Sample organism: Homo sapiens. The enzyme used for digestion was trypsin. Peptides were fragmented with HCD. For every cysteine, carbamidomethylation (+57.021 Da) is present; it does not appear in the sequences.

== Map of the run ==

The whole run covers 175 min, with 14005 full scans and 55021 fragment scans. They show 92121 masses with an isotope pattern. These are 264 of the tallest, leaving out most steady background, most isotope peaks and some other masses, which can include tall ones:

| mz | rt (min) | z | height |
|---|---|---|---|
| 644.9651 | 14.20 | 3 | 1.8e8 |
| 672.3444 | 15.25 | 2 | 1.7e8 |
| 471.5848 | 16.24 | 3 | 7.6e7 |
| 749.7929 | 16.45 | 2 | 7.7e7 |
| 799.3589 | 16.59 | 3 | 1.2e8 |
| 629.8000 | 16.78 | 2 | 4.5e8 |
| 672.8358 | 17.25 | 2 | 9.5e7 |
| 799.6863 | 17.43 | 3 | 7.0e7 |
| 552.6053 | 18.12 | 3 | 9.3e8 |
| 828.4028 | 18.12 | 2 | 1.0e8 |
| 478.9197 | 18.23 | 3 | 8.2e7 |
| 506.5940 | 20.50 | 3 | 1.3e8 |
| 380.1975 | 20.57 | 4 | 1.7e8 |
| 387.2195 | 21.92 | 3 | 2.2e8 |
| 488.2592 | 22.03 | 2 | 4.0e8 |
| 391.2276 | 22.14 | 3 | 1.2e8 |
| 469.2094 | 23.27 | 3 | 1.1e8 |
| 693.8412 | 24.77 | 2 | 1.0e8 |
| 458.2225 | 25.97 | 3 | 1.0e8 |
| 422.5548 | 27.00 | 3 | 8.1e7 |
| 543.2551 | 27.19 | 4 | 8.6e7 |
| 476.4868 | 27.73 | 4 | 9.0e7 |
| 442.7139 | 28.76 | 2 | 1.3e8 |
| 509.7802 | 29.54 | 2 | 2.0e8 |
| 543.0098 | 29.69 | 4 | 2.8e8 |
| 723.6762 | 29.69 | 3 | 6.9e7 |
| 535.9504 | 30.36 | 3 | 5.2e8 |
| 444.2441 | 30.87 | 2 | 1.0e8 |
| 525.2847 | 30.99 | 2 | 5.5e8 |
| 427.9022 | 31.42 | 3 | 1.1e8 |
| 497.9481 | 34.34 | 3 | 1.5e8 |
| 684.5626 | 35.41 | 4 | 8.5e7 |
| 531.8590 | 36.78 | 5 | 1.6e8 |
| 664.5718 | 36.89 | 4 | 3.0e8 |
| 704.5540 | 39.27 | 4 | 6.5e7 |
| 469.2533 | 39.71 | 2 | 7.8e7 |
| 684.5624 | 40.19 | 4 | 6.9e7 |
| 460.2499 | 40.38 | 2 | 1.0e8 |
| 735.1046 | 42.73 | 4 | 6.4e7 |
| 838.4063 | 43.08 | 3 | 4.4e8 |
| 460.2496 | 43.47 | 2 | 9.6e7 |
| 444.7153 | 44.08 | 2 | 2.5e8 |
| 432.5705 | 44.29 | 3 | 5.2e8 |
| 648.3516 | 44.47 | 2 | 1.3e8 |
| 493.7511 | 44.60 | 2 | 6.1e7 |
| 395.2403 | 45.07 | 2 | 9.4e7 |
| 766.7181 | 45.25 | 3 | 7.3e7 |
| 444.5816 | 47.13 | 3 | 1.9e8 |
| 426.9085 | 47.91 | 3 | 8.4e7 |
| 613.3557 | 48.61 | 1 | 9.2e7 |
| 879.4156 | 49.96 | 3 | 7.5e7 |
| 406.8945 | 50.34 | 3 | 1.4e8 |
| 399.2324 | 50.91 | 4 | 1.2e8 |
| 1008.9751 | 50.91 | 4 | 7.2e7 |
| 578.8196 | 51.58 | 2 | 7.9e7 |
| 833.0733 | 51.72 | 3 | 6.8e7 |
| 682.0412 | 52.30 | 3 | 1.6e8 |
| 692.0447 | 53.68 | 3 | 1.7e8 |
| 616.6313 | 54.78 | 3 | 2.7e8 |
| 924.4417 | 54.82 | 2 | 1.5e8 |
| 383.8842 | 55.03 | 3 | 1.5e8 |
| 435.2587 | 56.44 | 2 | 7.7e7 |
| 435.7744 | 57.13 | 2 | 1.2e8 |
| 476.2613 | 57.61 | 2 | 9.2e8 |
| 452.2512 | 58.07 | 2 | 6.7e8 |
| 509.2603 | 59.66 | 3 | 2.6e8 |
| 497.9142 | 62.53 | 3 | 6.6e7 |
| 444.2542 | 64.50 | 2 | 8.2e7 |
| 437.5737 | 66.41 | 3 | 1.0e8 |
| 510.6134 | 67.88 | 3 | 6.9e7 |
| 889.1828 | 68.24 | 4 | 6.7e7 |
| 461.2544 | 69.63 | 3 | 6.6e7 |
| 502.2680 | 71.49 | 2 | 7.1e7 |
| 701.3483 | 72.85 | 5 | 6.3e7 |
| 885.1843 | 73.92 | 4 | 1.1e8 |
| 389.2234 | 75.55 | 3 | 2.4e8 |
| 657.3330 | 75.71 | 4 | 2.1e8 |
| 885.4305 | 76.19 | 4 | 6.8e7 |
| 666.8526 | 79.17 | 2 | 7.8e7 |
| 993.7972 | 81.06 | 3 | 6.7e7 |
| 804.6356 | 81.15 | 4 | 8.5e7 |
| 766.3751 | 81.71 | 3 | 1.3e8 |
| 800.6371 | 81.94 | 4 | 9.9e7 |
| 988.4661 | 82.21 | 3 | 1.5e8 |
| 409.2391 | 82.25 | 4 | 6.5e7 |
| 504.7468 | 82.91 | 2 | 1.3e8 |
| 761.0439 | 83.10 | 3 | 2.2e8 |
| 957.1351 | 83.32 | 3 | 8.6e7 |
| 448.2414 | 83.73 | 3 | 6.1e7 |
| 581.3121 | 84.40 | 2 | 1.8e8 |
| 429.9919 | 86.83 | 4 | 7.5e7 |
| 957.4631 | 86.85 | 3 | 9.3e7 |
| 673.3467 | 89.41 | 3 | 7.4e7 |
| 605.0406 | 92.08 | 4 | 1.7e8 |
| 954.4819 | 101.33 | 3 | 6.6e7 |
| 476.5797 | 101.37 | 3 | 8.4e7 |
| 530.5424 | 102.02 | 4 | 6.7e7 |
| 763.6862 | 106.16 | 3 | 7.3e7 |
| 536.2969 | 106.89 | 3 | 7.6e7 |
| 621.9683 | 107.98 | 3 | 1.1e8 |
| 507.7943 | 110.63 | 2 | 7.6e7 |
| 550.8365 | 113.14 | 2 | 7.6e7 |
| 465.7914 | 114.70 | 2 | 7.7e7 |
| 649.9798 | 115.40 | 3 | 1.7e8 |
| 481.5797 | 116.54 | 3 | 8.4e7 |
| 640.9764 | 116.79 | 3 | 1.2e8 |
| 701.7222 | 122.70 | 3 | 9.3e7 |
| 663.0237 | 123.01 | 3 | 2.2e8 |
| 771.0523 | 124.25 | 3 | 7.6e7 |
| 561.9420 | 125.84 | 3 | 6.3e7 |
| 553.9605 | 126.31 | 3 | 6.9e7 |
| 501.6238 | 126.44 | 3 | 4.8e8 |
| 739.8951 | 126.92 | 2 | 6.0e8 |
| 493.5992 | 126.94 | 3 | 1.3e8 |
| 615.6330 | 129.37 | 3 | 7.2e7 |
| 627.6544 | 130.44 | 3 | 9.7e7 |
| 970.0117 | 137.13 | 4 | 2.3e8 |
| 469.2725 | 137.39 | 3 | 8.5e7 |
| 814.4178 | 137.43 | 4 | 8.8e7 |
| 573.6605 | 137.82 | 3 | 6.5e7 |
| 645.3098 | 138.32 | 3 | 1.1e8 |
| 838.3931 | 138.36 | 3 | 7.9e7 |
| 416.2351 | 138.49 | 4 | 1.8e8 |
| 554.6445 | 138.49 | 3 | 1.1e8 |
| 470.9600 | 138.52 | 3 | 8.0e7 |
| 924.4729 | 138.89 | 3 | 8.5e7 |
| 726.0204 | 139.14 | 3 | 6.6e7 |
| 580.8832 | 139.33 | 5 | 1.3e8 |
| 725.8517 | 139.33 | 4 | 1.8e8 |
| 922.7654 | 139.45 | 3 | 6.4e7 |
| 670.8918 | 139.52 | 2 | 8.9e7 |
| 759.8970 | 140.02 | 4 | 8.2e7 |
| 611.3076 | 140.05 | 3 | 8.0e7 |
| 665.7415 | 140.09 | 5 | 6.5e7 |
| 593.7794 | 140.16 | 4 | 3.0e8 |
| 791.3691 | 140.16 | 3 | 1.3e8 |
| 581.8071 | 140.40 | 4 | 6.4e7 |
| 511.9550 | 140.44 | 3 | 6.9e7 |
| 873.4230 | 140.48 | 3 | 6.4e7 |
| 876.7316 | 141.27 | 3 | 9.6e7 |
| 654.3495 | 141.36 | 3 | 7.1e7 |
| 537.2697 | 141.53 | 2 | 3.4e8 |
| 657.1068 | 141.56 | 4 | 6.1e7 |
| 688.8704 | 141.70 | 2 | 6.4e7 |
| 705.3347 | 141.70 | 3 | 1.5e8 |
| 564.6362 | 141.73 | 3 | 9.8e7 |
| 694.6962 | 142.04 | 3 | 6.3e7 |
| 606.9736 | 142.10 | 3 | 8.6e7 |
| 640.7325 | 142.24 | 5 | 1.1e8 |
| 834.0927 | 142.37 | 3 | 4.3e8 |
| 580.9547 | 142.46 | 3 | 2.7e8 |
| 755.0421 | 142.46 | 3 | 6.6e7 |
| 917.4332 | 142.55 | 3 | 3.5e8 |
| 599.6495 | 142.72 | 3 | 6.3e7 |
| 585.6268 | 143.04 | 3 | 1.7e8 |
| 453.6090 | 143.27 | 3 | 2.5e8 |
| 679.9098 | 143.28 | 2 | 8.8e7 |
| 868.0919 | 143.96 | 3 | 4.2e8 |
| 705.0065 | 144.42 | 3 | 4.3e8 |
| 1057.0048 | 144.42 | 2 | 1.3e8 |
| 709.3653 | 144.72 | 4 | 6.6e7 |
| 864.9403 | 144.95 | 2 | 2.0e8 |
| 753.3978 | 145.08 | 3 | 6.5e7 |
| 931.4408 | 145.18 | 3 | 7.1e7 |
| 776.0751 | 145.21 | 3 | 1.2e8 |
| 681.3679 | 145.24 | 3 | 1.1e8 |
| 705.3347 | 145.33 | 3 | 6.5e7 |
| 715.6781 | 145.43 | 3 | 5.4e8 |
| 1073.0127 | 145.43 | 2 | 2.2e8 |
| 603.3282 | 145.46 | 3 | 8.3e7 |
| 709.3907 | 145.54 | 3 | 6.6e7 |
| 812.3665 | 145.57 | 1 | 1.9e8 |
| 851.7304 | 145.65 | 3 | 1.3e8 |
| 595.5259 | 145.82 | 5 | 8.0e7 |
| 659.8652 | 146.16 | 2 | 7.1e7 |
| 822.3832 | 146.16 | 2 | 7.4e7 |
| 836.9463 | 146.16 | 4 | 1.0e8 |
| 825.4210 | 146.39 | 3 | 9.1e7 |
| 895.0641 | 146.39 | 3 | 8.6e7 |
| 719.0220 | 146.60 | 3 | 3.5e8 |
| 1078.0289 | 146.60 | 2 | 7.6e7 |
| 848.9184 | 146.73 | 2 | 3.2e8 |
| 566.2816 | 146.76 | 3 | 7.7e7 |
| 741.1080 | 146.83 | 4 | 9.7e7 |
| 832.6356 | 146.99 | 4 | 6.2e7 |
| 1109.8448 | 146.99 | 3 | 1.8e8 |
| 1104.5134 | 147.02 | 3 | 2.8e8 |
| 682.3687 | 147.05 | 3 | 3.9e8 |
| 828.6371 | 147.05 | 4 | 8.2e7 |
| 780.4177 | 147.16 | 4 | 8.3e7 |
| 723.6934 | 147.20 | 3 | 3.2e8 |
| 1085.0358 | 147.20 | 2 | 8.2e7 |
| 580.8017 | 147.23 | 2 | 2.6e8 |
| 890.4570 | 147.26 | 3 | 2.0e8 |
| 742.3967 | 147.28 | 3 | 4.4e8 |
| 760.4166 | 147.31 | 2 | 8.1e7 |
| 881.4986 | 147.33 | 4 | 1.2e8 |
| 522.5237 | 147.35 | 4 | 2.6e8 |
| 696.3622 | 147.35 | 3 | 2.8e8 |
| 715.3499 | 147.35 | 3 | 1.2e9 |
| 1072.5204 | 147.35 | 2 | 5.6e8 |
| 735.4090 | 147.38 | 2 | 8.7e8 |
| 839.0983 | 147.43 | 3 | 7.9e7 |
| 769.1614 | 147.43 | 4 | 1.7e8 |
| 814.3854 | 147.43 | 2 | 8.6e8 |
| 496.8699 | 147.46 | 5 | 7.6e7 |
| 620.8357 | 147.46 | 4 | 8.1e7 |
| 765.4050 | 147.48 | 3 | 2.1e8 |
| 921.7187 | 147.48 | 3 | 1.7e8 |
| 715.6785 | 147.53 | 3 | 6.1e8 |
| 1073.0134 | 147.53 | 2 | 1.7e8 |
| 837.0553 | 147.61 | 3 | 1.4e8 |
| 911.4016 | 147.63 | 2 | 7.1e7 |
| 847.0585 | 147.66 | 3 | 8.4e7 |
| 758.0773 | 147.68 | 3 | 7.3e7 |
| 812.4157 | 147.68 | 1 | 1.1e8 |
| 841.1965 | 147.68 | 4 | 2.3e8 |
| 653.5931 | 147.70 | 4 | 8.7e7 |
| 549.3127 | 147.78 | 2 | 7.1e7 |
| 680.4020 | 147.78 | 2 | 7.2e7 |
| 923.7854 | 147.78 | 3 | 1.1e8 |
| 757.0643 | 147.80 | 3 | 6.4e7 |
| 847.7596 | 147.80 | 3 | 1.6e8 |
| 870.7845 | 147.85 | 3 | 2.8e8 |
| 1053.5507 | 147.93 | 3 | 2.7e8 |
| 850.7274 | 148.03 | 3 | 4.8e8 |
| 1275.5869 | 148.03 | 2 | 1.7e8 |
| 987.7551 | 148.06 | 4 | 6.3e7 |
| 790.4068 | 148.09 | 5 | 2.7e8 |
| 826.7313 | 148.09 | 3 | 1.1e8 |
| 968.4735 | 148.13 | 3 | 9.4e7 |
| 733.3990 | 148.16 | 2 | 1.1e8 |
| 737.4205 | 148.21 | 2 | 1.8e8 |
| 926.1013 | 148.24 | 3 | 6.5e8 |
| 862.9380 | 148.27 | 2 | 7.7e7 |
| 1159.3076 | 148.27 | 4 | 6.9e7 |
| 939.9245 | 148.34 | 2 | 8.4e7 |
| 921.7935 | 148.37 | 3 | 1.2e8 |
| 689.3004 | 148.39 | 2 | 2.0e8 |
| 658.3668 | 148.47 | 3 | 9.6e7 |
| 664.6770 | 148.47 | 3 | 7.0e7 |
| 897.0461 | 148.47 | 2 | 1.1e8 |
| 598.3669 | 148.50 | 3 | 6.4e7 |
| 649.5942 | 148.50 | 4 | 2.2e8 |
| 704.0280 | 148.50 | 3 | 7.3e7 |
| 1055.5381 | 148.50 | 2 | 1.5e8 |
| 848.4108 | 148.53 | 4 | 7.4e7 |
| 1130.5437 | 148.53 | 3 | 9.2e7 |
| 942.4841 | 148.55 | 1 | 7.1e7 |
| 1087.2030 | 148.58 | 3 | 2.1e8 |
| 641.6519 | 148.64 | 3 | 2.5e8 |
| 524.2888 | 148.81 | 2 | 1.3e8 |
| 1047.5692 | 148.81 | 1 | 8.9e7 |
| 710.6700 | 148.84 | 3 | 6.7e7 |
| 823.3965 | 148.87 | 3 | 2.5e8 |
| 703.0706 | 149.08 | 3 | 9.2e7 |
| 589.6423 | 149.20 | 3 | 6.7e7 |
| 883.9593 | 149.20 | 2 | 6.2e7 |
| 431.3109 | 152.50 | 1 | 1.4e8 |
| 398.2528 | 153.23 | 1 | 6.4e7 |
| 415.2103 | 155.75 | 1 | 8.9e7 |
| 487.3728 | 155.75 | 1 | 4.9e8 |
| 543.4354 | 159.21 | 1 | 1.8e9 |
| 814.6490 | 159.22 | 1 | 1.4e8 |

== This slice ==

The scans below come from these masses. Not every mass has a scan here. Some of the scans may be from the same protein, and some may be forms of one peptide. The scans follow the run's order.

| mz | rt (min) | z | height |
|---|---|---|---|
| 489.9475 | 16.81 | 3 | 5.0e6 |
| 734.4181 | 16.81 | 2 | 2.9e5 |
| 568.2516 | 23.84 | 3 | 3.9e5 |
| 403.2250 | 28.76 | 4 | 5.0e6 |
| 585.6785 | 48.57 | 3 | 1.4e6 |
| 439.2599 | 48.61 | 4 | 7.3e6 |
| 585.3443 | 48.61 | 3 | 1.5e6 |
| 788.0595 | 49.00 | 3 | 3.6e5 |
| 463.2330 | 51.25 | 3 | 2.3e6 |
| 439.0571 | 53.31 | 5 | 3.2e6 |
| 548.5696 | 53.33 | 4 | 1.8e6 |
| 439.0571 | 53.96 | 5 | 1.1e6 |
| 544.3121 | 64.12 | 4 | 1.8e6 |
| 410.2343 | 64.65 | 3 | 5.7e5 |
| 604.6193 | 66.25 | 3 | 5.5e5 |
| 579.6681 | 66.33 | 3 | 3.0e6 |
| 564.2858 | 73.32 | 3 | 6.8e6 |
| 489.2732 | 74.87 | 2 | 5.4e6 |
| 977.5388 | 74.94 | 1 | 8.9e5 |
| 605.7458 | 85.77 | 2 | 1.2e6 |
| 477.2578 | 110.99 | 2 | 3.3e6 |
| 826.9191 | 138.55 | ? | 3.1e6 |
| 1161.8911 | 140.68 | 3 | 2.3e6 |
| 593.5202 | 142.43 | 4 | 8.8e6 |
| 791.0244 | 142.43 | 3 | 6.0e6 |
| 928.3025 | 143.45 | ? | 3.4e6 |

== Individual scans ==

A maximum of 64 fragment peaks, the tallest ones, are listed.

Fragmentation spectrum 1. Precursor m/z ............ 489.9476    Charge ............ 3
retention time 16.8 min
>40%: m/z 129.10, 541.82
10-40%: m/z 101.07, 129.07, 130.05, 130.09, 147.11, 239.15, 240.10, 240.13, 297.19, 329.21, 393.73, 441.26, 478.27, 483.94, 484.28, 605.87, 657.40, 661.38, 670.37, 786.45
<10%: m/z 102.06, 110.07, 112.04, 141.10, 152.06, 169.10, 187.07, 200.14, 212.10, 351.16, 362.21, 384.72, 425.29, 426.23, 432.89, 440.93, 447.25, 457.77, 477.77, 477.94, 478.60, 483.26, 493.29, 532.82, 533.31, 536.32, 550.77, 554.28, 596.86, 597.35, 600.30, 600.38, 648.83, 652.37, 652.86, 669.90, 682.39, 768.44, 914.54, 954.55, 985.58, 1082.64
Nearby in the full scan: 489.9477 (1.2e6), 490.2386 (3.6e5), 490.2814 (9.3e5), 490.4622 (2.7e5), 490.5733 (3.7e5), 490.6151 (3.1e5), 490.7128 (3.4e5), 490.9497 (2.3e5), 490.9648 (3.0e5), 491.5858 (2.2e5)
Annotation:
- 147.11: y1+ +K
- 600.38: y5+
- 657.40: y6+ +G
- 329.21: y6++
- 786.45: y7+ +E
- 393.73: y7++
- 914.54: y8+ +K
- 457.77: y8++
- 985.58: y9+ +A
- 493.29: y9++
- 1082.64: y10+ +P
- 541.82: y10++
- 605.87: y11++ +K
- 669.90: y12++ +Q
- 130.05: b1+ +(ac)-S
- 483.26: b4+ +QKP
- 682.39: b6+ +AK
- 129.10: y1-H2O+
- 130.09: y1-NH3+
- 768.44: y7-H2O+
- 384.72: y7-H2O++
- 532.82: y10-H2O++
- 533.31: y10-NH3++
- 596.86: y11-H2O++
- 597.35: y11-NH3++
- 240.10: b2-H2O+
- 102.06: a1+
- 483.94: prec-H2O+++
- 484.28: prec-NH3+++
- 141.10: int. PA-CO
- 169.10: int. PA
- 187.07: int. EG
- 200.14: int. AK
- 297.19: int. KPA
- 425.29: int. KPAK
- 426.23: int. PAKE
- 101.07: Imm-Q
Putative peptide: (ac)-SQKPAKEGPRLSK
Match confidence: 99%

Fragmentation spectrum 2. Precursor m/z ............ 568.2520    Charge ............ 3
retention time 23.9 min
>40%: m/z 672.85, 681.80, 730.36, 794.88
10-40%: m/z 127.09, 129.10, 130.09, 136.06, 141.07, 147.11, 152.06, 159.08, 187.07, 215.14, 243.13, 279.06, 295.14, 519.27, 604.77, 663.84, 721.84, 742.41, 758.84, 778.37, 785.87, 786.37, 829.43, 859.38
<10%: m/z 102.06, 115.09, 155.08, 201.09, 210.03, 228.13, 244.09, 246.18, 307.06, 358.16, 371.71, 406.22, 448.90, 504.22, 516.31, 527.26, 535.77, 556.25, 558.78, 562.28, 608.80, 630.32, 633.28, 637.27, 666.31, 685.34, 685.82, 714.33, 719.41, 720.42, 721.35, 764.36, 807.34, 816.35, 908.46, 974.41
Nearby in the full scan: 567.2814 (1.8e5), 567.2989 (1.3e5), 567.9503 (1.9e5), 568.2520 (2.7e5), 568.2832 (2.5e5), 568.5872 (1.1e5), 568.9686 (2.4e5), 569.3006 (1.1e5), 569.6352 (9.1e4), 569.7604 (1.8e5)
Annotation:
- 630.32: y6+
- 859.38: y9+ +GGD
- 974.41: y10+ +D
- 556.25: y11++ +H
- 604.77: y12++ +P
- 633.28: y13++ +G
- 681.80: y14++ +P
- 758.84: y16++ +GP
- 816.35: y17++ +D
- 187.07: b2+ +AD
- 244.09: b3+ +G
- 807.34: b17++
- 201.09: y2-H2O+
- 159.08: a2+
- 102.06: Imm-E
Putative peptide: ADGPPGPHDGGDRPSAEA
Match confidence: 99%

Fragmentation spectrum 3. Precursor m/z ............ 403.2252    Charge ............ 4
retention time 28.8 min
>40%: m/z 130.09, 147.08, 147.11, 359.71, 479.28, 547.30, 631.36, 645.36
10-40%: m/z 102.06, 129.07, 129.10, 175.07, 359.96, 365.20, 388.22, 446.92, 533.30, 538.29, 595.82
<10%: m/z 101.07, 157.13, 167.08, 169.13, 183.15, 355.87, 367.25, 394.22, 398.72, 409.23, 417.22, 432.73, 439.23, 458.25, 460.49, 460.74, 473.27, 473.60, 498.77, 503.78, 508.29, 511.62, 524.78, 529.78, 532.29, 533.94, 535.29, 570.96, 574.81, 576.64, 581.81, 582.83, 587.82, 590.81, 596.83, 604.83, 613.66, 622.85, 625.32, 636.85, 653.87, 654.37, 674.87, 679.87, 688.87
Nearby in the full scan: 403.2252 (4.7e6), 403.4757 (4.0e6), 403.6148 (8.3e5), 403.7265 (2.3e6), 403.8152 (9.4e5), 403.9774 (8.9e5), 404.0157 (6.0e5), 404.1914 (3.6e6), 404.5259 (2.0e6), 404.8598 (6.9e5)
Annotation:
- 147.11: y1+ +K
- 458.25: y10++
- 535.29: y12++ +GP
- 409.23: y13+++ +R
- 446.92: y14+++ +L
- 479.28: y15+++ +P
- 359.71: y15++++
- 508.29: y16+++ +S
- 175.07: b2+ +SS
- 590.81: b13++
- 129.10: y1-H2O+
- 130.09: y1-NH3+
- 604.83: y13-NH3++
- 524.78: b11-H2O++
- 581.81: b13-H2O++
- 625.32: b14-H2O++
- 147.08: a2+
- 398.72: prec-H2O++++
- 367.25: int. PLR
- 359.96: y15++++ iso1
Putative peptide: SSPLRGPGASRGGSPVK
Match confidence: 99%

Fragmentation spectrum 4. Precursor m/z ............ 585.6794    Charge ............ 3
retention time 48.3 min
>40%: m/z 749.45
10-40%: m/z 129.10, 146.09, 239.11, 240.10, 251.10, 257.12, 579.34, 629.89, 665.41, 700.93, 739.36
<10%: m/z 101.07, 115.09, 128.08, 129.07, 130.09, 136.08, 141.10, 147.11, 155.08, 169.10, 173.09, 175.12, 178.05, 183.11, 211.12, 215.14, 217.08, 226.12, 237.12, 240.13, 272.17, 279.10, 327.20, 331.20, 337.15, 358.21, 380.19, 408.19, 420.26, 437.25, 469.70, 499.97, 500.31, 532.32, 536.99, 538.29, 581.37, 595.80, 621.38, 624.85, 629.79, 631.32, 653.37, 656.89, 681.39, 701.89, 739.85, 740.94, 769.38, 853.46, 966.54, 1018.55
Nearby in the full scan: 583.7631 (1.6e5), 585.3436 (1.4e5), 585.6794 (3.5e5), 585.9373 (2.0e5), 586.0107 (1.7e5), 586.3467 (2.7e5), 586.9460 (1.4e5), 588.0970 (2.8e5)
Annotation:
- 175.12: y1+ +R
- 272.17: y2+ +P
- 581.37: y11++
- 629.89: y12++ +P
- 665.41: y13++ +A
- 700.93: y14++ +A
- 749.45: y15++ +P
- 499.97: y15+++
- 257.12: b2+ +QQ
- 621.38: y12-NH3++
- 656.89: y13-NH3++
- 740.94: y15-NH3++
- 239.11: b2-H2O+
- 240.10: b2-NH3+
- 337.15: b3-NH3+
- 408.19: b4-NH3+
- 101.07: a1+
- 579.34: prec-H2O+++
- 141.10: int. PA-CO
- 169.10: int. PA
- 226.12: int. QP
- 240.13: int. PAA
- 500.31: y15+++ iso1
Putative peptide: QQPAAPPAVVRAPAKPR as its M+1 isotope
Match confidence: 90%

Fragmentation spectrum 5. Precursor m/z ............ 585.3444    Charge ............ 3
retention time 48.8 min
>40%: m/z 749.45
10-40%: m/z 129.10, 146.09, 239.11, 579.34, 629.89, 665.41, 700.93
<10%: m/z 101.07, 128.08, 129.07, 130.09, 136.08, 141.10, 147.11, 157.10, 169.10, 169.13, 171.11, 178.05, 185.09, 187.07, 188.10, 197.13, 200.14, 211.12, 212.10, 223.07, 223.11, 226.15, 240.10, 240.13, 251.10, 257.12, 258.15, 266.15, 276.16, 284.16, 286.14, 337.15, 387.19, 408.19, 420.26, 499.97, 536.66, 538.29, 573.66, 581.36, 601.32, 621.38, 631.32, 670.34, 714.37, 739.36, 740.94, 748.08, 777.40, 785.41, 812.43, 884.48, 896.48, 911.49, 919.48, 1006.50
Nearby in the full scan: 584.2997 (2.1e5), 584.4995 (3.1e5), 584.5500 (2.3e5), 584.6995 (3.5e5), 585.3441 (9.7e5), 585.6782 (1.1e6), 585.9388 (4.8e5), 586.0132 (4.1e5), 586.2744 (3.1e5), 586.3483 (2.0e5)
Annotation:
- 581.36: y11++
- 629.89: y12++ +P
- 665.41: y13++ +A
- 700.93: y14++ +A
- 749.45: y15++ +P
- 499.97: y15+++
- 257.12: b2+ +QQ
- 621.38: y12-NH3++
- 740.94: y15-NH3++
- 239.11: b2-H2O+
- 240.10: b2-NH3+
- 337.15: b3-NH3+
- 408.19: b4-NH3+
- 101.07: a1+
- 579.34: prec-H2O+++
- 141.10: int. PA-CO
- 169.10: int. PA
- 171.11: int. AV
- 200.14: int. AK
- 226.15: int. KP
- 240.13: int. PAA
- 266.15: int. APP
Putative peptide: QQPAAPPAVVRAPAKPR
Match confidence: 90%

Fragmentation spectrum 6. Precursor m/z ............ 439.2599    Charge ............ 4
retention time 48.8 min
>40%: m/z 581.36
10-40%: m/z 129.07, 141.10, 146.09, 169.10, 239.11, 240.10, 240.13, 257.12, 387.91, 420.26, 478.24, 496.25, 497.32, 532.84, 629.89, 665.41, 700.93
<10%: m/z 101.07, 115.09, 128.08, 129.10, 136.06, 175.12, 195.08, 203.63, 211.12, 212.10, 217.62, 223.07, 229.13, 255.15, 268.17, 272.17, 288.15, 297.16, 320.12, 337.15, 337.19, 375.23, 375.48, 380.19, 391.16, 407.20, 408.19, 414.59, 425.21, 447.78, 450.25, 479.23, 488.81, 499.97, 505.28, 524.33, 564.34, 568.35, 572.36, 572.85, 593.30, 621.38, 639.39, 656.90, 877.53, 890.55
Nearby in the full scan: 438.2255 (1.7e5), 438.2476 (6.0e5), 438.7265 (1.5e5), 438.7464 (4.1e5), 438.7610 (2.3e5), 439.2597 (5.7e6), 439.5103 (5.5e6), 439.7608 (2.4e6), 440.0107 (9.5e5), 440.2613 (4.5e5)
The same neutral mass as scan 5, in a different charge state and at about the same time. Recurring here: scan 5's b2+, y11++, y12++, y13++, y14++ and y15+++.
Annotation:
- 175.12: y1+ +R
- 272.17: y2+ +P
- 568.35: y5+ +PAK
- 639.39: y6+ +A
- 447.78: y8++ +VR
- 497.32: y9++ +V
- 532.84: y10++ +A
- 581.36: y11++ +P
- 387.91: y11+++
- 629.89: y12++ +P
- 420.26: y12+++
- 665.41: y13++ +A
- 700.93: y14++ +A
- 499.97: y15+++ +P
- 375.23: y15++++
- 257.12: b2+ +QQ
- 425.21: b4+ +PA
- 496.25: b5+ +A
- 593.30: b6+ +P
- 255.15: y2-NH3+
- 877.53: y8-NH3+
- 488.81: y9-NH3++
- 524.33: y10-NH3++
- 572.85: y11-NH3++
- 621.38: y12-NH3++
- 656.90: y13-NH3++
- 239.11: b2-H2O+
- 240.10: b2-NH3+
- 337.15: b3-NH3+
- 407.20: b4-H2O+
- 408.19: b4-NH3+
- 478.24: b5-H2O+
- 101.07: a1+
- 229.13: a2+
- 141.10: int. PA-CO
- 169.10: int. PA
- 240.13: int. PAA
- 268.17: int. PAV
- 297.16: int. QPA
- 337.19: int. PAAP
- 505.28: int. PAAPPA
- 375.48: y15++++ iso1
Putative peptide: QQPAAPPAVVRAPAKPR
Match confidence: 99%

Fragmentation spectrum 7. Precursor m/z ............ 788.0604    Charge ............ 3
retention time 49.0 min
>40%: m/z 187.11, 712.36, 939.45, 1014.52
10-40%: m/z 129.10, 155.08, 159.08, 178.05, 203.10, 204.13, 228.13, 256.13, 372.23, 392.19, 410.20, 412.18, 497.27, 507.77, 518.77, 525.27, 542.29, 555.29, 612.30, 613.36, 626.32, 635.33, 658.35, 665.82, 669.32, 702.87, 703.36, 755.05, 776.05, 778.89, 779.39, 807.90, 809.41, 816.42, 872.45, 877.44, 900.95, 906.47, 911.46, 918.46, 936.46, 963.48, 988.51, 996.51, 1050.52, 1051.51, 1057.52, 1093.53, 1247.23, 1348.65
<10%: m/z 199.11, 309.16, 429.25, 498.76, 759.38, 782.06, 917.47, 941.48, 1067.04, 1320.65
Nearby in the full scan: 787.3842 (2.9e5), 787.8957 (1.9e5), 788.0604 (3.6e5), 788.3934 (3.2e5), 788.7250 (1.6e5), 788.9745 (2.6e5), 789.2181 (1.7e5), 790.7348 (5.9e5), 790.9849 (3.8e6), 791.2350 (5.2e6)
Annotation:
- 203.10: y2+ +PS
- 658.35: y6+
- 816.42: y8+ +GT
- 917.47: y9+ +T
- 1014.52: y10+ +P
- 507.77: y10++
- 635.33: y13++ +PGT
- 712.36: y15++ +PG
- 939.45: b9+
- 1093.53: b11+ +PG
- 1348.65: b14+ +PGT
- 996.51: y10-H2O+
- 498.76: y10-H2O++
- 626.32: y13-H2O++
- 703.36: y15-H2O++
- 1057.52: y22-H2O++
- 665.82: b14-H2O++
- 911.46: a9+
- 1320.65: a14+
- 782.06: prec-H2O+++
- 155.08: int. PG
- 159.08: int. GT
- 199.11: int. TP
- 256.13: int. SPA
- 410.20: int. PGPGT
Putative peptide: TEEARPSPAPGPGTPTGTPTRTPS
Match confidence: 90%

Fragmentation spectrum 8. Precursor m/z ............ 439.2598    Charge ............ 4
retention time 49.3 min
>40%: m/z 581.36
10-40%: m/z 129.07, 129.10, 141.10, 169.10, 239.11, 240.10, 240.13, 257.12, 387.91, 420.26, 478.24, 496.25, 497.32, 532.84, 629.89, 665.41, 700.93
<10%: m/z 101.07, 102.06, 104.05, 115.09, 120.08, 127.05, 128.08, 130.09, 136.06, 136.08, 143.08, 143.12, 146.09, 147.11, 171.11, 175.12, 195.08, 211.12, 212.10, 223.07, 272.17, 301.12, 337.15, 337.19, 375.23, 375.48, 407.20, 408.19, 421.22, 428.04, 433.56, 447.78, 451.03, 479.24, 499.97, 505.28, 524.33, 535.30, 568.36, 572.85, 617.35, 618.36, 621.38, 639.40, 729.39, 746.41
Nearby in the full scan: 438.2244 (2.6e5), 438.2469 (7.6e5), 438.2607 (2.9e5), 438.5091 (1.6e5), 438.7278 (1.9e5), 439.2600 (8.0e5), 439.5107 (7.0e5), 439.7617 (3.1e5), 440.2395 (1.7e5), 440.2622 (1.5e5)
The same precursor as scan 6. Shared peaks include scan 6's y11++, y11+++, y12++, y12+++, y13++, y14++, y15+++ and y15++++.
Annotation:
- 175.12: y1+ +R
- 272.17: y2+ +P
- 568.36: y5+ +PAK
- 639.40: y6+ +A
- 447.78: y8++ +VR
- 497.32: y9++ +V
- 532.84: y10++ +A
- 581.36: y11++ +P
- 387.91: y11+++
- 629.89: y12++ +P
- 420.26: y12+++
- 665.41: y13++ +A
- 700.93: y14++ +A
- 499.97: y15+++ +P
- 375.23: y15++++
- 257.12: b2+ +QQ
- 496.25: b5+ +PAA
- 524.33: y10-NH3++
- 572.85: y11-NH3++
- 621.38: y12-NH3++
- 239.11: b2-H2O+
- 240.10: b2-NH3+
- 337.15: b3-NH3+
- 407.20: b4-H2O+
- 408.19: b4-NH3+
- 478.24: b5-H2O+
- 101.07: a1+
- 115.09: int. AA-CO
- 141.10: int. PA-CO
- 143.08: int. AA
- 143.12: int. AV-CO
- 169.10: int. PA
- 171.11: int. AV
- 240.13: int. PAA
- 337.19: int. PAAP
- 505.28: int. PAAPPA
- 375.48: y15++++ iso1
Putative peptide: QQPAAPPAVVRAPAKPR
Match confidence: 99%

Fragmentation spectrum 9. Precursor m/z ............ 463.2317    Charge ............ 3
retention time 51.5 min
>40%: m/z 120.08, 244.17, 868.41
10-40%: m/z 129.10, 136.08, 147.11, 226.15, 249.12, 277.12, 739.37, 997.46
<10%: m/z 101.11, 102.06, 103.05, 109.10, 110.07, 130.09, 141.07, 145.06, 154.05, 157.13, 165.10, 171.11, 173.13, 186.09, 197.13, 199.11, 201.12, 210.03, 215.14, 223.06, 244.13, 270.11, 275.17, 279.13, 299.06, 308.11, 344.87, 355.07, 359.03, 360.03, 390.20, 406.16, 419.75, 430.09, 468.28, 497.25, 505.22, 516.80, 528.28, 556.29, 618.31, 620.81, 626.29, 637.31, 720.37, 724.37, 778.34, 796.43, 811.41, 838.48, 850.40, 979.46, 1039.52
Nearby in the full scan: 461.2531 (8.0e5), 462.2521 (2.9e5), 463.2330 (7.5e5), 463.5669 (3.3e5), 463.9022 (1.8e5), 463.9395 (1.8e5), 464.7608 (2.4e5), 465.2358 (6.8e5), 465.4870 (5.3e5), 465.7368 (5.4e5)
Annotation:
- 147.11: y1+ +K
- 244.17: y2+ +P
- 556.29: y10++
- 620.81: y11++ +E
- 277.12: b2+ +FE
- 406.16: b3+ +E
- 129.10: y1-H2O+
- 130.09: y1-NH3+
- 226.15: y2-H2O+
- 249.12: a2+
- 270.11: int. PGD
- 528.28: int. ELER
- 101.11: Imm-K
- 102.06: Imm-E
- 120.08: Imm-F
Putative peptide: FEELERAPGDPK
Match confidence: 75%
Competing matches: other 25%

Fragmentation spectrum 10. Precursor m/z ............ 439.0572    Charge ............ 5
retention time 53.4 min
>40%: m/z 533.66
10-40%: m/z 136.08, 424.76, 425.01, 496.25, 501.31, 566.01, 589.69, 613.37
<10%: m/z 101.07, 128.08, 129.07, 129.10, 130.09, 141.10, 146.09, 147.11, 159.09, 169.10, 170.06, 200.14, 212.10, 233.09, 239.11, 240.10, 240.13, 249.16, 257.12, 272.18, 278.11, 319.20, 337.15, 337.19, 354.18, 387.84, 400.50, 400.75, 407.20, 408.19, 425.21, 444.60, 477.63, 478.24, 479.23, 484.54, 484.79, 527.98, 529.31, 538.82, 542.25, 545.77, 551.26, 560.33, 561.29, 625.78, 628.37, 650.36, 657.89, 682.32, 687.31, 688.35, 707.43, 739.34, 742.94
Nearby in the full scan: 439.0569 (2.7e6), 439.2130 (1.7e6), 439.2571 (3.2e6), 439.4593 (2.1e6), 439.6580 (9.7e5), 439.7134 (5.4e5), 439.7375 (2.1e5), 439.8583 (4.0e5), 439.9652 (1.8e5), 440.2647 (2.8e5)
Against scan 6, this peptide measures about 437.24 Da heavier. Shared peaks include that scan's b2+, b4+ and b5+. Shifted by that mass, divided by the ion's charge: scan 6's y11+++ to 533.66 (y15+++ here), y12+++ to 566.01 (y16+++ here).
Annotation:
- 538.82: y10++
- 444.60: y12+++ +VR
- 477.63: y13+++ +V
- 501.31: y14+++ +A
- 533.66: y15+++ +P
- 566.01: y16+++ +P
- 589.69: y17+++ +A
- 613.37: y18+++ +A
- 387.84: y19^5 +P
- 257.12: b2+ +QQ
- 354.18: b3+ +P
- 425.21: b4+ +A
- 496.25: b5+ +A
- 657.89: y12-NH3++
- 707.43: y13-NH3++
- 742.94: y14-NH3++
- 239.11: b2-H2O+
- 240.10: b2-NH3+
- 337.15: b3-NH3+
- 407.20: b4-H2O+
- 408.19: b4-NH3+
- 478.24: b5-H2O+
- 101.07: a1+
- 141.10: int. PA-CO
- 169.10: int. PA
- 200.14: int. AK
- 240.13: int. PAA
- 337.19: int. PAAP
Putative peptide: QQPAAPPAVVRAPAKPRSPPR
Match confidence: 99%

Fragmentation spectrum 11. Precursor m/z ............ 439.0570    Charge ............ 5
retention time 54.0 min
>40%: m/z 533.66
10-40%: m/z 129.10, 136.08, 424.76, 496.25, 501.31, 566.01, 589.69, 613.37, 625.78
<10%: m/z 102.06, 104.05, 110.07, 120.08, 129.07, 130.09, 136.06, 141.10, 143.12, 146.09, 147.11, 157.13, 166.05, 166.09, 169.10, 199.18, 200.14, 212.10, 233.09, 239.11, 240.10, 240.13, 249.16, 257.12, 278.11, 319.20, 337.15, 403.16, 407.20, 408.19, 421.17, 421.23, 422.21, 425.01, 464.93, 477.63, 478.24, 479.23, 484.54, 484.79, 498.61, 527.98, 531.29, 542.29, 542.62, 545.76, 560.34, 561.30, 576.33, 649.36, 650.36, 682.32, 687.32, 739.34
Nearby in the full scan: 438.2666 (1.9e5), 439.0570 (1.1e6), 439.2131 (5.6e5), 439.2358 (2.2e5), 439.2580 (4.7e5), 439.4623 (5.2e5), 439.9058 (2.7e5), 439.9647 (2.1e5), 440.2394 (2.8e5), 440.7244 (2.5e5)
The same precursor as scan 10. The peaks in common include scan 10's b2+, b5+, y13+++, y14+++, y15+++, y16+++, y17+++ and y18+++.
Annotation:
- 477.63: y13+++
- 501.31: y14+++ +A
- 533.66: y15+++ +P
- 566.01: y16+++ +P
- 589.69: y17+++ +A
- 613.37: y18+++ +A
- 257.12: b2+ +QQ
- 496.25: b5+ +PAA
- 239.11: b2-H2O+
- 240.10: b2-NH3+
- 337.15: b3-NH3+
- 407.20: b4-H2O+
- 408.19: b4-NH3+
- 478.24: b5-H2O+
- 141.10: int. PA-CO
- 169.10: int. PA
- 200.14: int. AK
- 240.13: int. PAA
Putative peptide: QQPAAPPAVVRAPAKPRSPPR
Match confidence: 90%

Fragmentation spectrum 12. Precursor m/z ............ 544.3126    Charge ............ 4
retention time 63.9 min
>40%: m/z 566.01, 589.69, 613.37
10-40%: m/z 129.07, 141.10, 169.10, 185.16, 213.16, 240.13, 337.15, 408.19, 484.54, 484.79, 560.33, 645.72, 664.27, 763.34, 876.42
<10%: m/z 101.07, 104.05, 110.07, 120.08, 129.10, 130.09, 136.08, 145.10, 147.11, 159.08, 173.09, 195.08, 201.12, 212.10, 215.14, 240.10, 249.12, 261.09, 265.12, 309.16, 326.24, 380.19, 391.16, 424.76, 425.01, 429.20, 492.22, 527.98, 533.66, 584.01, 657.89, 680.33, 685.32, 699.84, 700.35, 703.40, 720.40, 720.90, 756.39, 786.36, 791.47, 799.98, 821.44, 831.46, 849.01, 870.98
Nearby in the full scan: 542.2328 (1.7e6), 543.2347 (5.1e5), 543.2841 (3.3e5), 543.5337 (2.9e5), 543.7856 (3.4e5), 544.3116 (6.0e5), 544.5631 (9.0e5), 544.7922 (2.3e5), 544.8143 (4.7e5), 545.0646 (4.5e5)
Against scan 11, this peptide measures about 17.03 Da lighter. Recurring here: scan 11's y15+++, y16+++, y17+++ and y18+++. Shifted by that mass: scan 11's b2+ to 240.10.
Annotation:
- 799.98: y15++
- 533.66: y15+++
- 566.01: y16+++ +P
- 589.69: y17+++ +A
- 613.37: y18+++ +A
- 645.72: y19+++ +P
- 484.54: y19++++
- 240.10: b2+ +(pyro)-QQ
- 337.15: b3+ +P
- 408.19: b4+ +A
- 657.89: y12-NH3++
- 791.47: y15-NH3++
- 391.16: b4-NH3+
- 212.10: a2+
- 309.16: a3+
- 380.19: a4+
- 141.10: int. PA-CO
- 169.10: int. PA
- 240.13: int. PAA
- 101.07: Imm-Q
- 484.79: y19++++ iso1
Putative peptide: (pyro)-QQPAAPPAVVRAPAKPRSPPR
Match confidence: 60%
Competing matches: other 40%

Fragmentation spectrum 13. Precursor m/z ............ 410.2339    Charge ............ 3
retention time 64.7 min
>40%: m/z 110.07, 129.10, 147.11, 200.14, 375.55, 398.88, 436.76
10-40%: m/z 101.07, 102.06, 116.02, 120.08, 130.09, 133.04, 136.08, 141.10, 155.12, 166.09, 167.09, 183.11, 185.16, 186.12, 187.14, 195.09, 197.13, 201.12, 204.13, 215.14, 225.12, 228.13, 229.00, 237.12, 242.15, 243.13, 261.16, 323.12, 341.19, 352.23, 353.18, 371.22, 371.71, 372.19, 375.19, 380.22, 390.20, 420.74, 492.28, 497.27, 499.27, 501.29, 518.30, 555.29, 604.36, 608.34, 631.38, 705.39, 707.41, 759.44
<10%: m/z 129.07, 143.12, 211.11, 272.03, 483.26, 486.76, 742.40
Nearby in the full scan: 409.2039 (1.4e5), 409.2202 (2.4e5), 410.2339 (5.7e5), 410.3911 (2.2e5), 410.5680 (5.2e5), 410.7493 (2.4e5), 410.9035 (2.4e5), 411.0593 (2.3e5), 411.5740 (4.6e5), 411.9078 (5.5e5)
Annotation:
- 147.11: y1+ +K
- 261.16: y2+ +N
- 390.20: y3+ +E
- 518.30: y4+ +K
- 631.38: y5+ +L
- 759.44: y6+ +Q
- 380.22: y6++
- 436.76: y7++ +L
- 501.29: y8++ +E
- 228.13: b2+ +NL
- 129.10: y1-H2O+
- 130.09: y1-NH3+
- 372.19: y3-H2O+
- 742.40: y6-NH3+
- 371.22: y6-H2O++
- 371.71: y6-NH3++
- 492.28: y8-H2O++
- 211.11: b2-NH3+
- 200.14: a2+
- 101.07: Imm-Q
- 102.06: Imm-E
Putative peptide: NLELQLKENK
Match confidence: 99%

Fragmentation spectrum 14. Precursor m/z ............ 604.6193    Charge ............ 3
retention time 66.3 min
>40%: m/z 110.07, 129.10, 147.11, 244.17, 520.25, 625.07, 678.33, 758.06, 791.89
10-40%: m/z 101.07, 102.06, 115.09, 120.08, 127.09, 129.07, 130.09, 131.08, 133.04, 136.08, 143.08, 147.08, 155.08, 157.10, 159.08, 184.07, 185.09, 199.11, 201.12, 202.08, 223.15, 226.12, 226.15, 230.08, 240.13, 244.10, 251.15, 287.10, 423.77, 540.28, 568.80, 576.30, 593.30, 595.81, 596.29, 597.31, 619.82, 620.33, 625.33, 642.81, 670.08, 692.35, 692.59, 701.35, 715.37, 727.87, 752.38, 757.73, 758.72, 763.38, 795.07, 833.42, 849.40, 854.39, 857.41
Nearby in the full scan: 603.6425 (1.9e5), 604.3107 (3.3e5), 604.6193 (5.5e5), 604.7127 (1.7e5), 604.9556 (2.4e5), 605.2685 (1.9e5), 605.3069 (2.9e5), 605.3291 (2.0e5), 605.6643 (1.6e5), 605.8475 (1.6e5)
Annotation:
- 147.11: y1+ +K
- 244.17: y2+ +P
- 642.81: y10++
- 678.33: y11++ +A
- 727.87: y12++ +V
- 763.38: y13++ +A
- 791.89: y14++ +G
- 849.40: y15++ +D
- 230.08: b2+ +ND
- 287.10: b3+ +G
- 129.10: y1-H2O+
- 130.09: y1-NH3+
- 226.15: y2-H2O+
- 202.08: a2+
- 101.07: Imm-Q
- 120.08: Imm-F
- 133.04: Imm-C(cam)
- 136.08: Imm-Y
Putative peptide: NDGAVAGTRYFQCQPK
Match confidence: 99%

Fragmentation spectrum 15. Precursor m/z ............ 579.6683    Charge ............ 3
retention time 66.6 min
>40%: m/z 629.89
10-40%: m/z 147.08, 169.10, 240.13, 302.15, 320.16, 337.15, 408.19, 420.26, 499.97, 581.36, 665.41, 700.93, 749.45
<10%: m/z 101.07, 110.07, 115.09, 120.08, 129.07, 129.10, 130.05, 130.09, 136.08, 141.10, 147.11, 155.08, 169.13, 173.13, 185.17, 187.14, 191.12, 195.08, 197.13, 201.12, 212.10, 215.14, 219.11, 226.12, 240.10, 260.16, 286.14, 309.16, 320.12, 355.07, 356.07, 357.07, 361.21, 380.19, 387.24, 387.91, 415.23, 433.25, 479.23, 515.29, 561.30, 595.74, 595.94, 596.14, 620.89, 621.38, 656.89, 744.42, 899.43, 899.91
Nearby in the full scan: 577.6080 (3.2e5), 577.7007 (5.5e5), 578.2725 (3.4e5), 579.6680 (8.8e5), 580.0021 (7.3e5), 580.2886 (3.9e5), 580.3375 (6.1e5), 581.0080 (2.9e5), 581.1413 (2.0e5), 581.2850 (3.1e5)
Relative to scan 8, this peptide measures about 17.03 Da lighter. The peaks in common include that scan's y11++, y12++, y13++, y14++ and y15+++. Moved by the same mass: that scan's b2+ to 240.10, b5+ to 479.23.
Annotation:
- 581.36: y11++
- 629.89: y12++ +P
- 665.41: y13++ +A
- 700.93: y14++ +A
- 749.45: y15++ +P
- 499.97: y15+++
- 240.10: b2+ +(pyro)-QQ
- 337.15: b3+ +P
- 408.19: b4+ +A
- 479.23: b5+ +A
- 621.38: y12-NH3++
- 656.89: y13-NH3++
- 320.12: b3-NH3+
- 212.10: a2+
- 309.16: a3+
- 380.19: a4+
- 141.10: int. PA-CO
- 169.10: int. PA
- 226.12: int. QP
- 240.13: int. PAA
- 101.07: Imm-Q
Putative peptide: (pyro)-QQPAAPPAVVRAPAKPR
Match confidence: 90%

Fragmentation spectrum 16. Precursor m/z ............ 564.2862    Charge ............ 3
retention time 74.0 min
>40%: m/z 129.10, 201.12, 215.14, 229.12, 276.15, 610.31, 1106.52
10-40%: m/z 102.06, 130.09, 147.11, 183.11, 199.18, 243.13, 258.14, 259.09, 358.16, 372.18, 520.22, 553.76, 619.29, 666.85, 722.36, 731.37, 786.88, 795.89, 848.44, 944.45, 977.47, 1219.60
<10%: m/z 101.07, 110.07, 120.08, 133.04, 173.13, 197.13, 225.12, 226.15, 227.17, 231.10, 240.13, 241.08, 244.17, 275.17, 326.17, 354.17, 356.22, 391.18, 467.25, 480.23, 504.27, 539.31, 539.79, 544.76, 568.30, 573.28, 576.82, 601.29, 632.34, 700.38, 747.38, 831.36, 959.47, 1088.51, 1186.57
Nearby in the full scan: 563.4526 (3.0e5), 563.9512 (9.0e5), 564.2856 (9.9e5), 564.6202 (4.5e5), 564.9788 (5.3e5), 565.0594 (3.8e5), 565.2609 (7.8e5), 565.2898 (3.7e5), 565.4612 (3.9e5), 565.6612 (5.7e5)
Annotation:
- 147.11: y1+ +K
- 619.29: y5+
- 1106.52: y9+
- 553.76: y9++
- 1219.60: y10+ +L
- 610.31: y10++
- 243.13: b2+ +EL
- 372.18: b3+ +E
- 129.10: y1-H2O+
- 130.09: y1-NH3+
- 601.29: y5-H2O+
- 1088.51: y9-H2O+
- 544.76: y9-H2O++
- 225.12: b2-H2O+
- 354.17: b3-H2O+
- 102.06: a1+
- 215.14: a2+
- 101.07: Imm-Q
- 133.04: Imm-C(cam)
Putative peptide: ELEVLQAKCNEQTK as its M+1 isotope
Match confidence: 85%
Competing matches: other 15%

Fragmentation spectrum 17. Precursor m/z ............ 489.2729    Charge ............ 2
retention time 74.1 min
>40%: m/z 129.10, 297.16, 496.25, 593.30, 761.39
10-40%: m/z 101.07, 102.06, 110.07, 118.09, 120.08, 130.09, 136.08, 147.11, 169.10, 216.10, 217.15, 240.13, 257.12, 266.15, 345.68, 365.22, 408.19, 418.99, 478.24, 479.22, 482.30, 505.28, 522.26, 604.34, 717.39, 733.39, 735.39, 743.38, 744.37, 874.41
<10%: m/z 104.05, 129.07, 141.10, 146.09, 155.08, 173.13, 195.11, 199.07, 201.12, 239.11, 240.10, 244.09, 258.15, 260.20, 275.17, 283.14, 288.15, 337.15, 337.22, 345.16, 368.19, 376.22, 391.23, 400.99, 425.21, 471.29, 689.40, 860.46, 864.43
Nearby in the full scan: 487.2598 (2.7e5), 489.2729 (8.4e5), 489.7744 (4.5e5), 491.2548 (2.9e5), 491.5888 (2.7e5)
Against scan 6, this peptide measures about 776.48 Da lighter. Recurring here: scan 6's b2+, b4+, b5+ and b6+.
Annotation:
- 118.09: y1+ +V
- 217.15: y2+ +V
- 482.30: y5+ +PPA
- 257.12: b2+ +QQ
- 425.21: b4+ +PA
- 496.25: b5+ +A
- 593.30: b6+ +P
- 761.39: b8+ +PA
- 860.46: b9+ +V
- 239.11: b2-H2O+
- 240.10: b2-NH3+
- 337.15: b3-NH3+
- 408.19: b4-NH3+
- 478.24: b5-H2O+
- 479.22: b5-NH3+
- 743.38: b8-H2O+
- 744.37: b8-NH3+
- 101.07: a1+
- 733.39: a8+
- 141.10: int. PA-CO
- 169.10: int. PA
- 195.11: int. PP
- 240.13: int. PAA
- 266.15: int. APP
- 297.16: int. QPA
- 365.22: int. PPAV
- 368.19: int. QPAA
- 505.28: int. PAAPPA
Putative peptide: QQPAAPPAVV
Match confidence: 99%

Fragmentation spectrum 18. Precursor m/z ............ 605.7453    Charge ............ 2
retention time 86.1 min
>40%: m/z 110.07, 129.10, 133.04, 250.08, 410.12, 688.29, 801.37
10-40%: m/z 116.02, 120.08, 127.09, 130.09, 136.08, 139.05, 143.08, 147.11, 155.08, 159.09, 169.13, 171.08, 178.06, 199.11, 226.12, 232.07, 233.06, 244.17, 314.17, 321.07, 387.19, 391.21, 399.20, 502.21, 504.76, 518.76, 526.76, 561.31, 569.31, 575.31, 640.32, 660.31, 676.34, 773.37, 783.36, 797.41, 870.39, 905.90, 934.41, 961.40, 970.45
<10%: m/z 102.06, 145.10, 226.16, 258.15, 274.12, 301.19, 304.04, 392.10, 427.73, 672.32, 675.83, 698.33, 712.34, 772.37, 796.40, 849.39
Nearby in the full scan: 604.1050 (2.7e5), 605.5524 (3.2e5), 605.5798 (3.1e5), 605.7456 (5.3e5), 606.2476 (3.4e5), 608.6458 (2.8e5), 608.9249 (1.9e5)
Annotation:
- 250.08: y2+ +CA
- 410.12: y3+ +C
- 258.15: b2+ +KE
- 387.19: b3+ +E
- 502.21: b4+ +D
- 688.29: b5+ +W
- 801.37: b6+ +I
- 961.40: b7+ +C
- 232.07: y2-H2O+
- 392.10: y3-H2O+
- 783.36: b6-H2O+
- 102.06: Imm-E
- 133.04: Imm-C(cam)
- 159.09: Imm-W
Putative peptide: KEEDWICCA
Match confidence: 99%

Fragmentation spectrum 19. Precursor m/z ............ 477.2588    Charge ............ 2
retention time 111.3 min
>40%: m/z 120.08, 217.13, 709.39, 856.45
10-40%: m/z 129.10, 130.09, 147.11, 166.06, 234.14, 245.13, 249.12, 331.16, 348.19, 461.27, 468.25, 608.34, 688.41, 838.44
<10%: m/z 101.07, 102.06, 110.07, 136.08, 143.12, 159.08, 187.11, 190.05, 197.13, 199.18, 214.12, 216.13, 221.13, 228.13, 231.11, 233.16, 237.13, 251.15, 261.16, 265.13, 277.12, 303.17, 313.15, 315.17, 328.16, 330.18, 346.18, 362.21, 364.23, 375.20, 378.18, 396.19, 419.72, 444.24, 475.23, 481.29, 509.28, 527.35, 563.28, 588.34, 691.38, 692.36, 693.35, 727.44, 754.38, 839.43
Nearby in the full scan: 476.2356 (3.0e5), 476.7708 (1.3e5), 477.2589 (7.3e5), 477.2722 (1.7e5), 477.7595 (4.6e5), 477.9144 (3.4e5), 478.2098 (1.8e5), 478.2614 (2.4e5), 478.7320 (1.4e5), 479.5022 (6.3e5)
Annotation:
- 147.11: y1+ +K
- 234.14: y2+ +S
- 348.19: y3+ +N
- 461.27: y4+ +L
- 608.34: y5+ +F
- 709.39: y6+ +T
- 856.45: y7+ +F
- 245.13: b2+ +PF
- 346.18: b3+ +T
- 129.10: y1-H2O+
- 130.09: y1-NH3+
- 216.13: y2-H2O+
- 330.18: y3-H2O+
- 331.16: y3-NH3+
- 444.24: y4-NH3+
- 691.38: y6-H2O+
- 692.36: y6-NH3+
- 838.44: y7-H2O+
- 839.43: y7-NH3+
- 419.72: y7-H2O++
- 328.16: b3-H2O+
- 475.23: b4-H2O+
- 217.13: a2+
- 468.25: prec-H2O++
- 221.13: int. FT-CO
- 228.13: int. LN
- 231.11: int. FT-H2O
- 233.16: int. FL-CO
- 249.12: int. FT
- 261.16: int. FL
- 315.17: int. LNS
- 362.21: int. TFL
- 375.20: int. FLN
- 378.18: int. FTF-H2O
- 396.19: int. FTF
- 509.28: int. FTFL
- 120.08: Imm-F
Putative peptide: PFTFLNSK
Match confidence: 99%

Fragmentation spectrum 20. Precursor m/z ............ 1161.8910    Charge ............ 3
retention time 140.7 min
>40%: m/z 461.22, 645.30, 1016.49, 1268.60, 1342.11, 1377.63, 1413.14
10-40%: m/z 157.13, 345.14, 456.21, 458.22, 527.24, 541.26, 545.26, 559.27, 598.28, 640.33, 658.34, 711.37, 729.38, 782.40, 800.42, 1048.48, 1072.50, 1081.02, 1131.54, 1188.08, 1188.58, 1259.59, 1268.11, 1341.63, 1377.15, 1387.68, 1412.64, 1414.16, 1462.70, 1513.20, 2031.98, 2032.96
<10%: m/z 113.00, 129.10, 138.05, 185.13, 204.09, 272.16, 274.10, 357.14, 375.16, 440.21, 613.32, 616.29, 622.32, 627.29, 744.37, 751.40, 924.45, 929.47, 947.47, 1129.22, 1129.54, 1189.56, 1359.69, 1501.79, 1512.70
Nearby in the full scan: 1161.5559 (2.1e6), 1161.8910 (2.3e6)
Annotation:
- 461.22: y4+
- 645.30: y6+ +PS
- 744.37: y7+ +V
- 1359.69: y13+
- 1501.79: y15+ +AA
- 751.40: y15++
- 924.45: y19++
- 2031.98: y21+ +PS
- 1016.49: y21++
- 1081.02: y22++ +E
- 1131.54: y23++ +T
- 1188.08: y24++ +L
- 1268.11: y25++ +C
- 1341.63: y26++ +F
- 1377.15: y27++ +A
- 1412.64: y28++ +A
- 1512.70: y30++ +TV
- 185.13: b2+ +LA
- 272.16: b3+ +S
- 458.22: b5+ +GE
- 559.27: b6+ +T
- 658.34: b7+ +V
- 729.38: b8+ +A
- 800.42: b9+ +A
- 947.47: b10+ +F
- 129.10: y1-H2O+
- 627.29: y6-H2O+
- 1072.50: y22-NH3++
- 1259.59: y25-NH3++
- 440.21: b5-H2O+
- 541.26: b6-H2O+
- 640.33: b7-H2O+
- 711.37: b8-H2O+
- 782.40: b9-H2O+
- 929.47: b10-H2O+
- 157.13: a2+
- 274.10: int. SGE
- 345.14: int. ASGE
- 1188.58: y24++ iso1
- 1413.14: y28++ iso1
- 1513.20: y30++ iso1
Putative peptide: LASGETVAAFCLTEPSSGSDAASIRTSAVPSPCGK as its M+2 isotope
Match confidence: 99%

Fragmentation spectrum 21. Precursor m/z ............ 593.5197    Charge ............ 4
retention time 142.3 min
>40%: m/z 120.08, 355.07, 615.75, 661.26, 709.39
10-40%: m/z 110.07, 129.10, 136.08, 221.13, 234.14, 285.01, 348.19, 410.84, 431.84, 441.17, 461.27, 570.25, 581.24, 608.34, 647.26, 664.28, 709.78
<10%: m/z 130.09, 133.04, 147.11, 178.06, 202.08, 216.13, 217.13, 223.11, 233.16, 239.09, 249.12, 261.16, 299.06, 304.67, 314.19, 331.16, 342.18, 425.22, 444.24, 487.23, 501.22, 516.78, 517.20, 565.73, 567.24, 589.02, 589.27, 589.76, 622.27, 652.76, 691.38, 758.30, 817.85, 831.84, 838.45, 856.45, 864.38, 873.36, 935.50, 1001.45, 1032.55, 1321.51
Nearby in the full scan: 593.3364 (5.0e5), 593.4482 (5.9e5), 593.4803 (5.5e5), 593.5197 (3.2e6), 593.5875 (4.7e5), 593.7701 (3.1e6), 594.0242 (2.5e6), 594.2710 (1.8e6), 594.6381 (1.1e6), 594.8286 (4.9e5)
Compared with scan 19, this peptide measures about 1417.55 Da heavier. The peaks in common include that scan's y1+, y2+, y3+, y4+, y5+, y6+ and y7+.
Annotation:
- 147.11: y1+ +K
- 234.14: y2+ +S
- 348.19: y3+ +N
- 461.27: y4+ +L
- 608.34: y5+ +F
- 304.67: y5++
- 709.39: y6+ +T
- 856.45: y7+ +F
- 517.20: b4+
- 664.28: b5+ +F
- 864.38: b7+ +SI
- 1001.45: b8+ +H
- 501.22: b8++
- 581.24: b9++ +C
- 1321.51: b10+ +C
- 661.26: b10++
- 441.17: b10+++
- 709.78: b11++ +P
- 758.30: b12++ +P
- 831.84: b13++ +F
- 129.10: y1-H2O+
- 130.09: y1-NH3+
- 216.13: y2-H2O+
- 331.16: y3-NH3+
- 444.24: y4-NH3+
- 691.38: y6-H2O+
- 838.45: y7-H2O+
- 935.50: y8-H2O+
- 1032.55: y9-H2O+
- 516.78: y9-H2O++
- 873.36: b14-H2O++
- 223.11: a2+
- 589.02: prec-H2O++++
- 589.27: prec-NH3++++
- 202.08: int. NS
- 221.13: int. FT-CO
- 233.16: int. FL-CO
- 249.12: int. FT
- 261.16: int. FL
- 342.18: int. PPF
- 110.07: Imm-H
- 120.08: Imm-F
- 133.04: Imm-C(cam)
- 136.08: Imm-Y
Putative peptide: YSEHFSIHCCPPFTFLNSK
Match confidence: 99%

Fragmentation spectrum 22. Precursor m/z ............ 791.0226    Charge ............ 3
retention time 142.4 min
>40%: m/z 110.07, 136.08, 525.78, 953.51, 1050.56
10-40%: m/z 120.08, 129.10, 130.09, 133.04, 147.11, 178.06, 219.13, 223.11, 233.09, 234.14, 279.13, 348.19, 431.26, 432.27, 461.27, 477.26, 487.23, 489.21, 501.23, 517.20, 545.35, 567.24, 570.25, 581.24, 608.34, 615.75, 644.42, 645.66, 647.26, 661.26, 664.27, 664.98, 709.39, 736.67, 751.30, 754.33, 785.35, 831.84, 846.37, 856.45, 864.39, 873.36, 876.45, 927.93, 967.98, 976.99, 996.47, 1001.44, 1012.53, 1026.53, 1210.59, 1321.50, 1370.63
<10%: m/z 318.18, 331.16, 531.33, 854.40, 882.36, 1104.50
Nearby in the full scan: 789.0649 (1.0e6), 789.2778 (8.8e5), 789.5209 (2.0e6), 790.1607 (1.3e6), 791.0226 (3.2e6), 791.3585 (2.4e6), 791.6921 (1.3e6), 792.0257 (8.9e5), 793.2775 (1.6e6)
The same neutral mass as scan 21, at another charge and at about the same time. The peaks in common include that scan's b13++, y1+, y2+, y3+, y4+, y5+, y6+ and y7+.
Annotation:
- 147.11: y1+ +K
- 234.14: y2+ +S
- 348.19: y3+ +N
- 461.27: y4+ +L
- 608.34: y5+ +F
- 709.39: y6+ +T
- 856.45: y7+ +F
- 953.51: y8+ +P
- 477.26: y8++
- 1050.56: y9+ +P
- 525.78: y9++
- 1210.59: y10+ +C
- 1370.63: y11+ +C
- 854.40: y14++ +SIH
- 927.93: y15++ +F
- 996.47: y16++ +H
- 1104.50: y18++ +SE
- 736.67: y18+++
- 517.20: b4+
- 664.27: b5+ +F
- 751.30: b6+ +S
- 864.39: b7+ +I
- 1001.44: b8+ +H
- 501.23: b8++
- 581.24: b9++ +C
- 1321.50: b10+ +C
- 661.26: b10++
- 831.84: b13++ +PPF
- 882.36: b14++ +T
- 129.10: y1-H2O+
- 130.09: y1-NH3+
- 331.16: y3-NH3+
- 233.09: b2-H2O+
- 846.37: b7-H2O+
- 873.36: b14-H2O++
- 223.11: a2+
- 489.21: a4+
- 785.35: prec-NH3+++
- 110.07: Imm-H
- 120.08: Imm-F
- 133.04: Imm-C(cam)
- 136.08: Imm-Y
Putative peptide: YSEHFSIHCCPPFTFLNSK
Match confidence: 99%

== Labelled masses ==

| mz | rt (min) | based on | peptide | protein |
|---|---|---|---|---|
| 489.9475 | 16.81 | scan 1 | (ac)-SQKPAKEGPRLSK | MOBP |
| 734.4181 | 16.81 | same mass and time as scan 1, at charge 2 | (ac)-SQKPAKEGPRLSK | MOBP |
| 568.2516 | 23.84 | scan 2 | ADGPPGPHDGGDRPSAEA | TBC1D10B |
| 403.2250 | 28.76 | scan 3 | SSPLRGPGASRGGSPVK | MOBP |
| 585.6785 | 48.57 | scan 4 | QQPAAPPAVVRAPAKPR as its M+1 isotope | MOBP |
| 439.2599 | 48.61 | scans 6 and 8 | QQPAAPPAVVRAPAKPR | MOBP |
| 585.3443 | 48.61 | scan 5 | QQPAAPPAVVRAPAKPR | MOBP |
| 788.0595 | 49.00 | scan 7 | TEEARPSPAPGPGTPTGTPTRTPS | TBC1D10B |
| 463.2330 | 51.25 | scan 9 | FEELERAPGDPK (uncertain) | TBC1D10B, if the peptide is right |
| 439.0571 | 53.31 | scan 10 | QQPAAPPAVVRAPAKPRSPPR | MOBP |
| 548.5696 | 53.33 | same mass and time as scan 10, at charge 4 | QQPAAPPAVVRAPAKPRSPPR | MOBP |
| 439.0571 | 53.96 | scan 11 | QQPAAPPAVVRAPAKPRSPPR | MOBP |
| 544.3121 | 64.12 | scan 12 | (pyro)-QQPAAPPAVVRAPAKPRSPPR (uncertain) | MOBP, if the peptide is right |
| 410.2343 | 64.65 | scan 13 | NLELQLKENK | CLIP1 |
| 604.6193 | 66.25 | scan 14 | NDGAVAGTRYFQCQPK | CLIP1 |
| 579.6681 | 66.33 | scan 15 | (pyro)-QQPAAPPAVVRAPAKPR | MOBP |
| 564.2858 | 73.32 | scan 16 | ELEVLQAKCNEQTK as its M+1 isotope | CLIP1 |
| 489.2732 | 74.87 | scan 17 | QQPAAPPAVV | MOBP |
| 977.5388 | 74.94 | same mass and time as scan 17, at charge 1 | QQPAAPPAVV | MOBP |
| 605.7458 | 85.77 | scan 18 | KEEDWICCA | MOBP |
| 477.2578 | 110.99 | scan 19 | PFTFLNSK | MOBP |
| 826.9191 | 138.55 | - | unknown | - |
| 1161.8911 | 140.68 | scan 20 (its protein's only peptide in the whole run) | LASGETVAAFCLTEPSSGSDAASIRTSAVPSPCGK as its M+2 isotope | ACADVL (rests on one peptide) |
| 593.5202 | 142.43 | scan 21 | YSEHFSIHCCPPFTFLNSK | MOBP |
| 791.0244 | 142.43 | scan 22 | YSEHFSIHCCPPFTFLNSK | MOBP |
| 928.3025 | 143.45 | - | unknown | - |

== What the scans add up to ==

- Scans 1, 3, 4, 5, 6, 8, 10, 11, 15, 17, 18, 19, 21 and 22: 8 peptides of Myelin-associated oligodendrocyte basic protein (MOBP, Q13875). These scans cover residues 2-14, 18-36, 56-64, 82-102 and 162-178 of its 183 residues. Scan 12 may belong here too.
- Scans 2 and 7: 2 peptides of TBC1 domain family member 10B (TBC1D10B, Q4KMP7). These scans cover residues 135-158 and 785-802 of its 808 residues. Scan 9 may belong here too.
- Scans 13, 14 and 16: 3 peptides of CAP-Gly domain-containing linker protein 1 (CLIP1, P30622). These scans cover residues 253-268, 744-757 and 1289-1298 of its 1438 residues.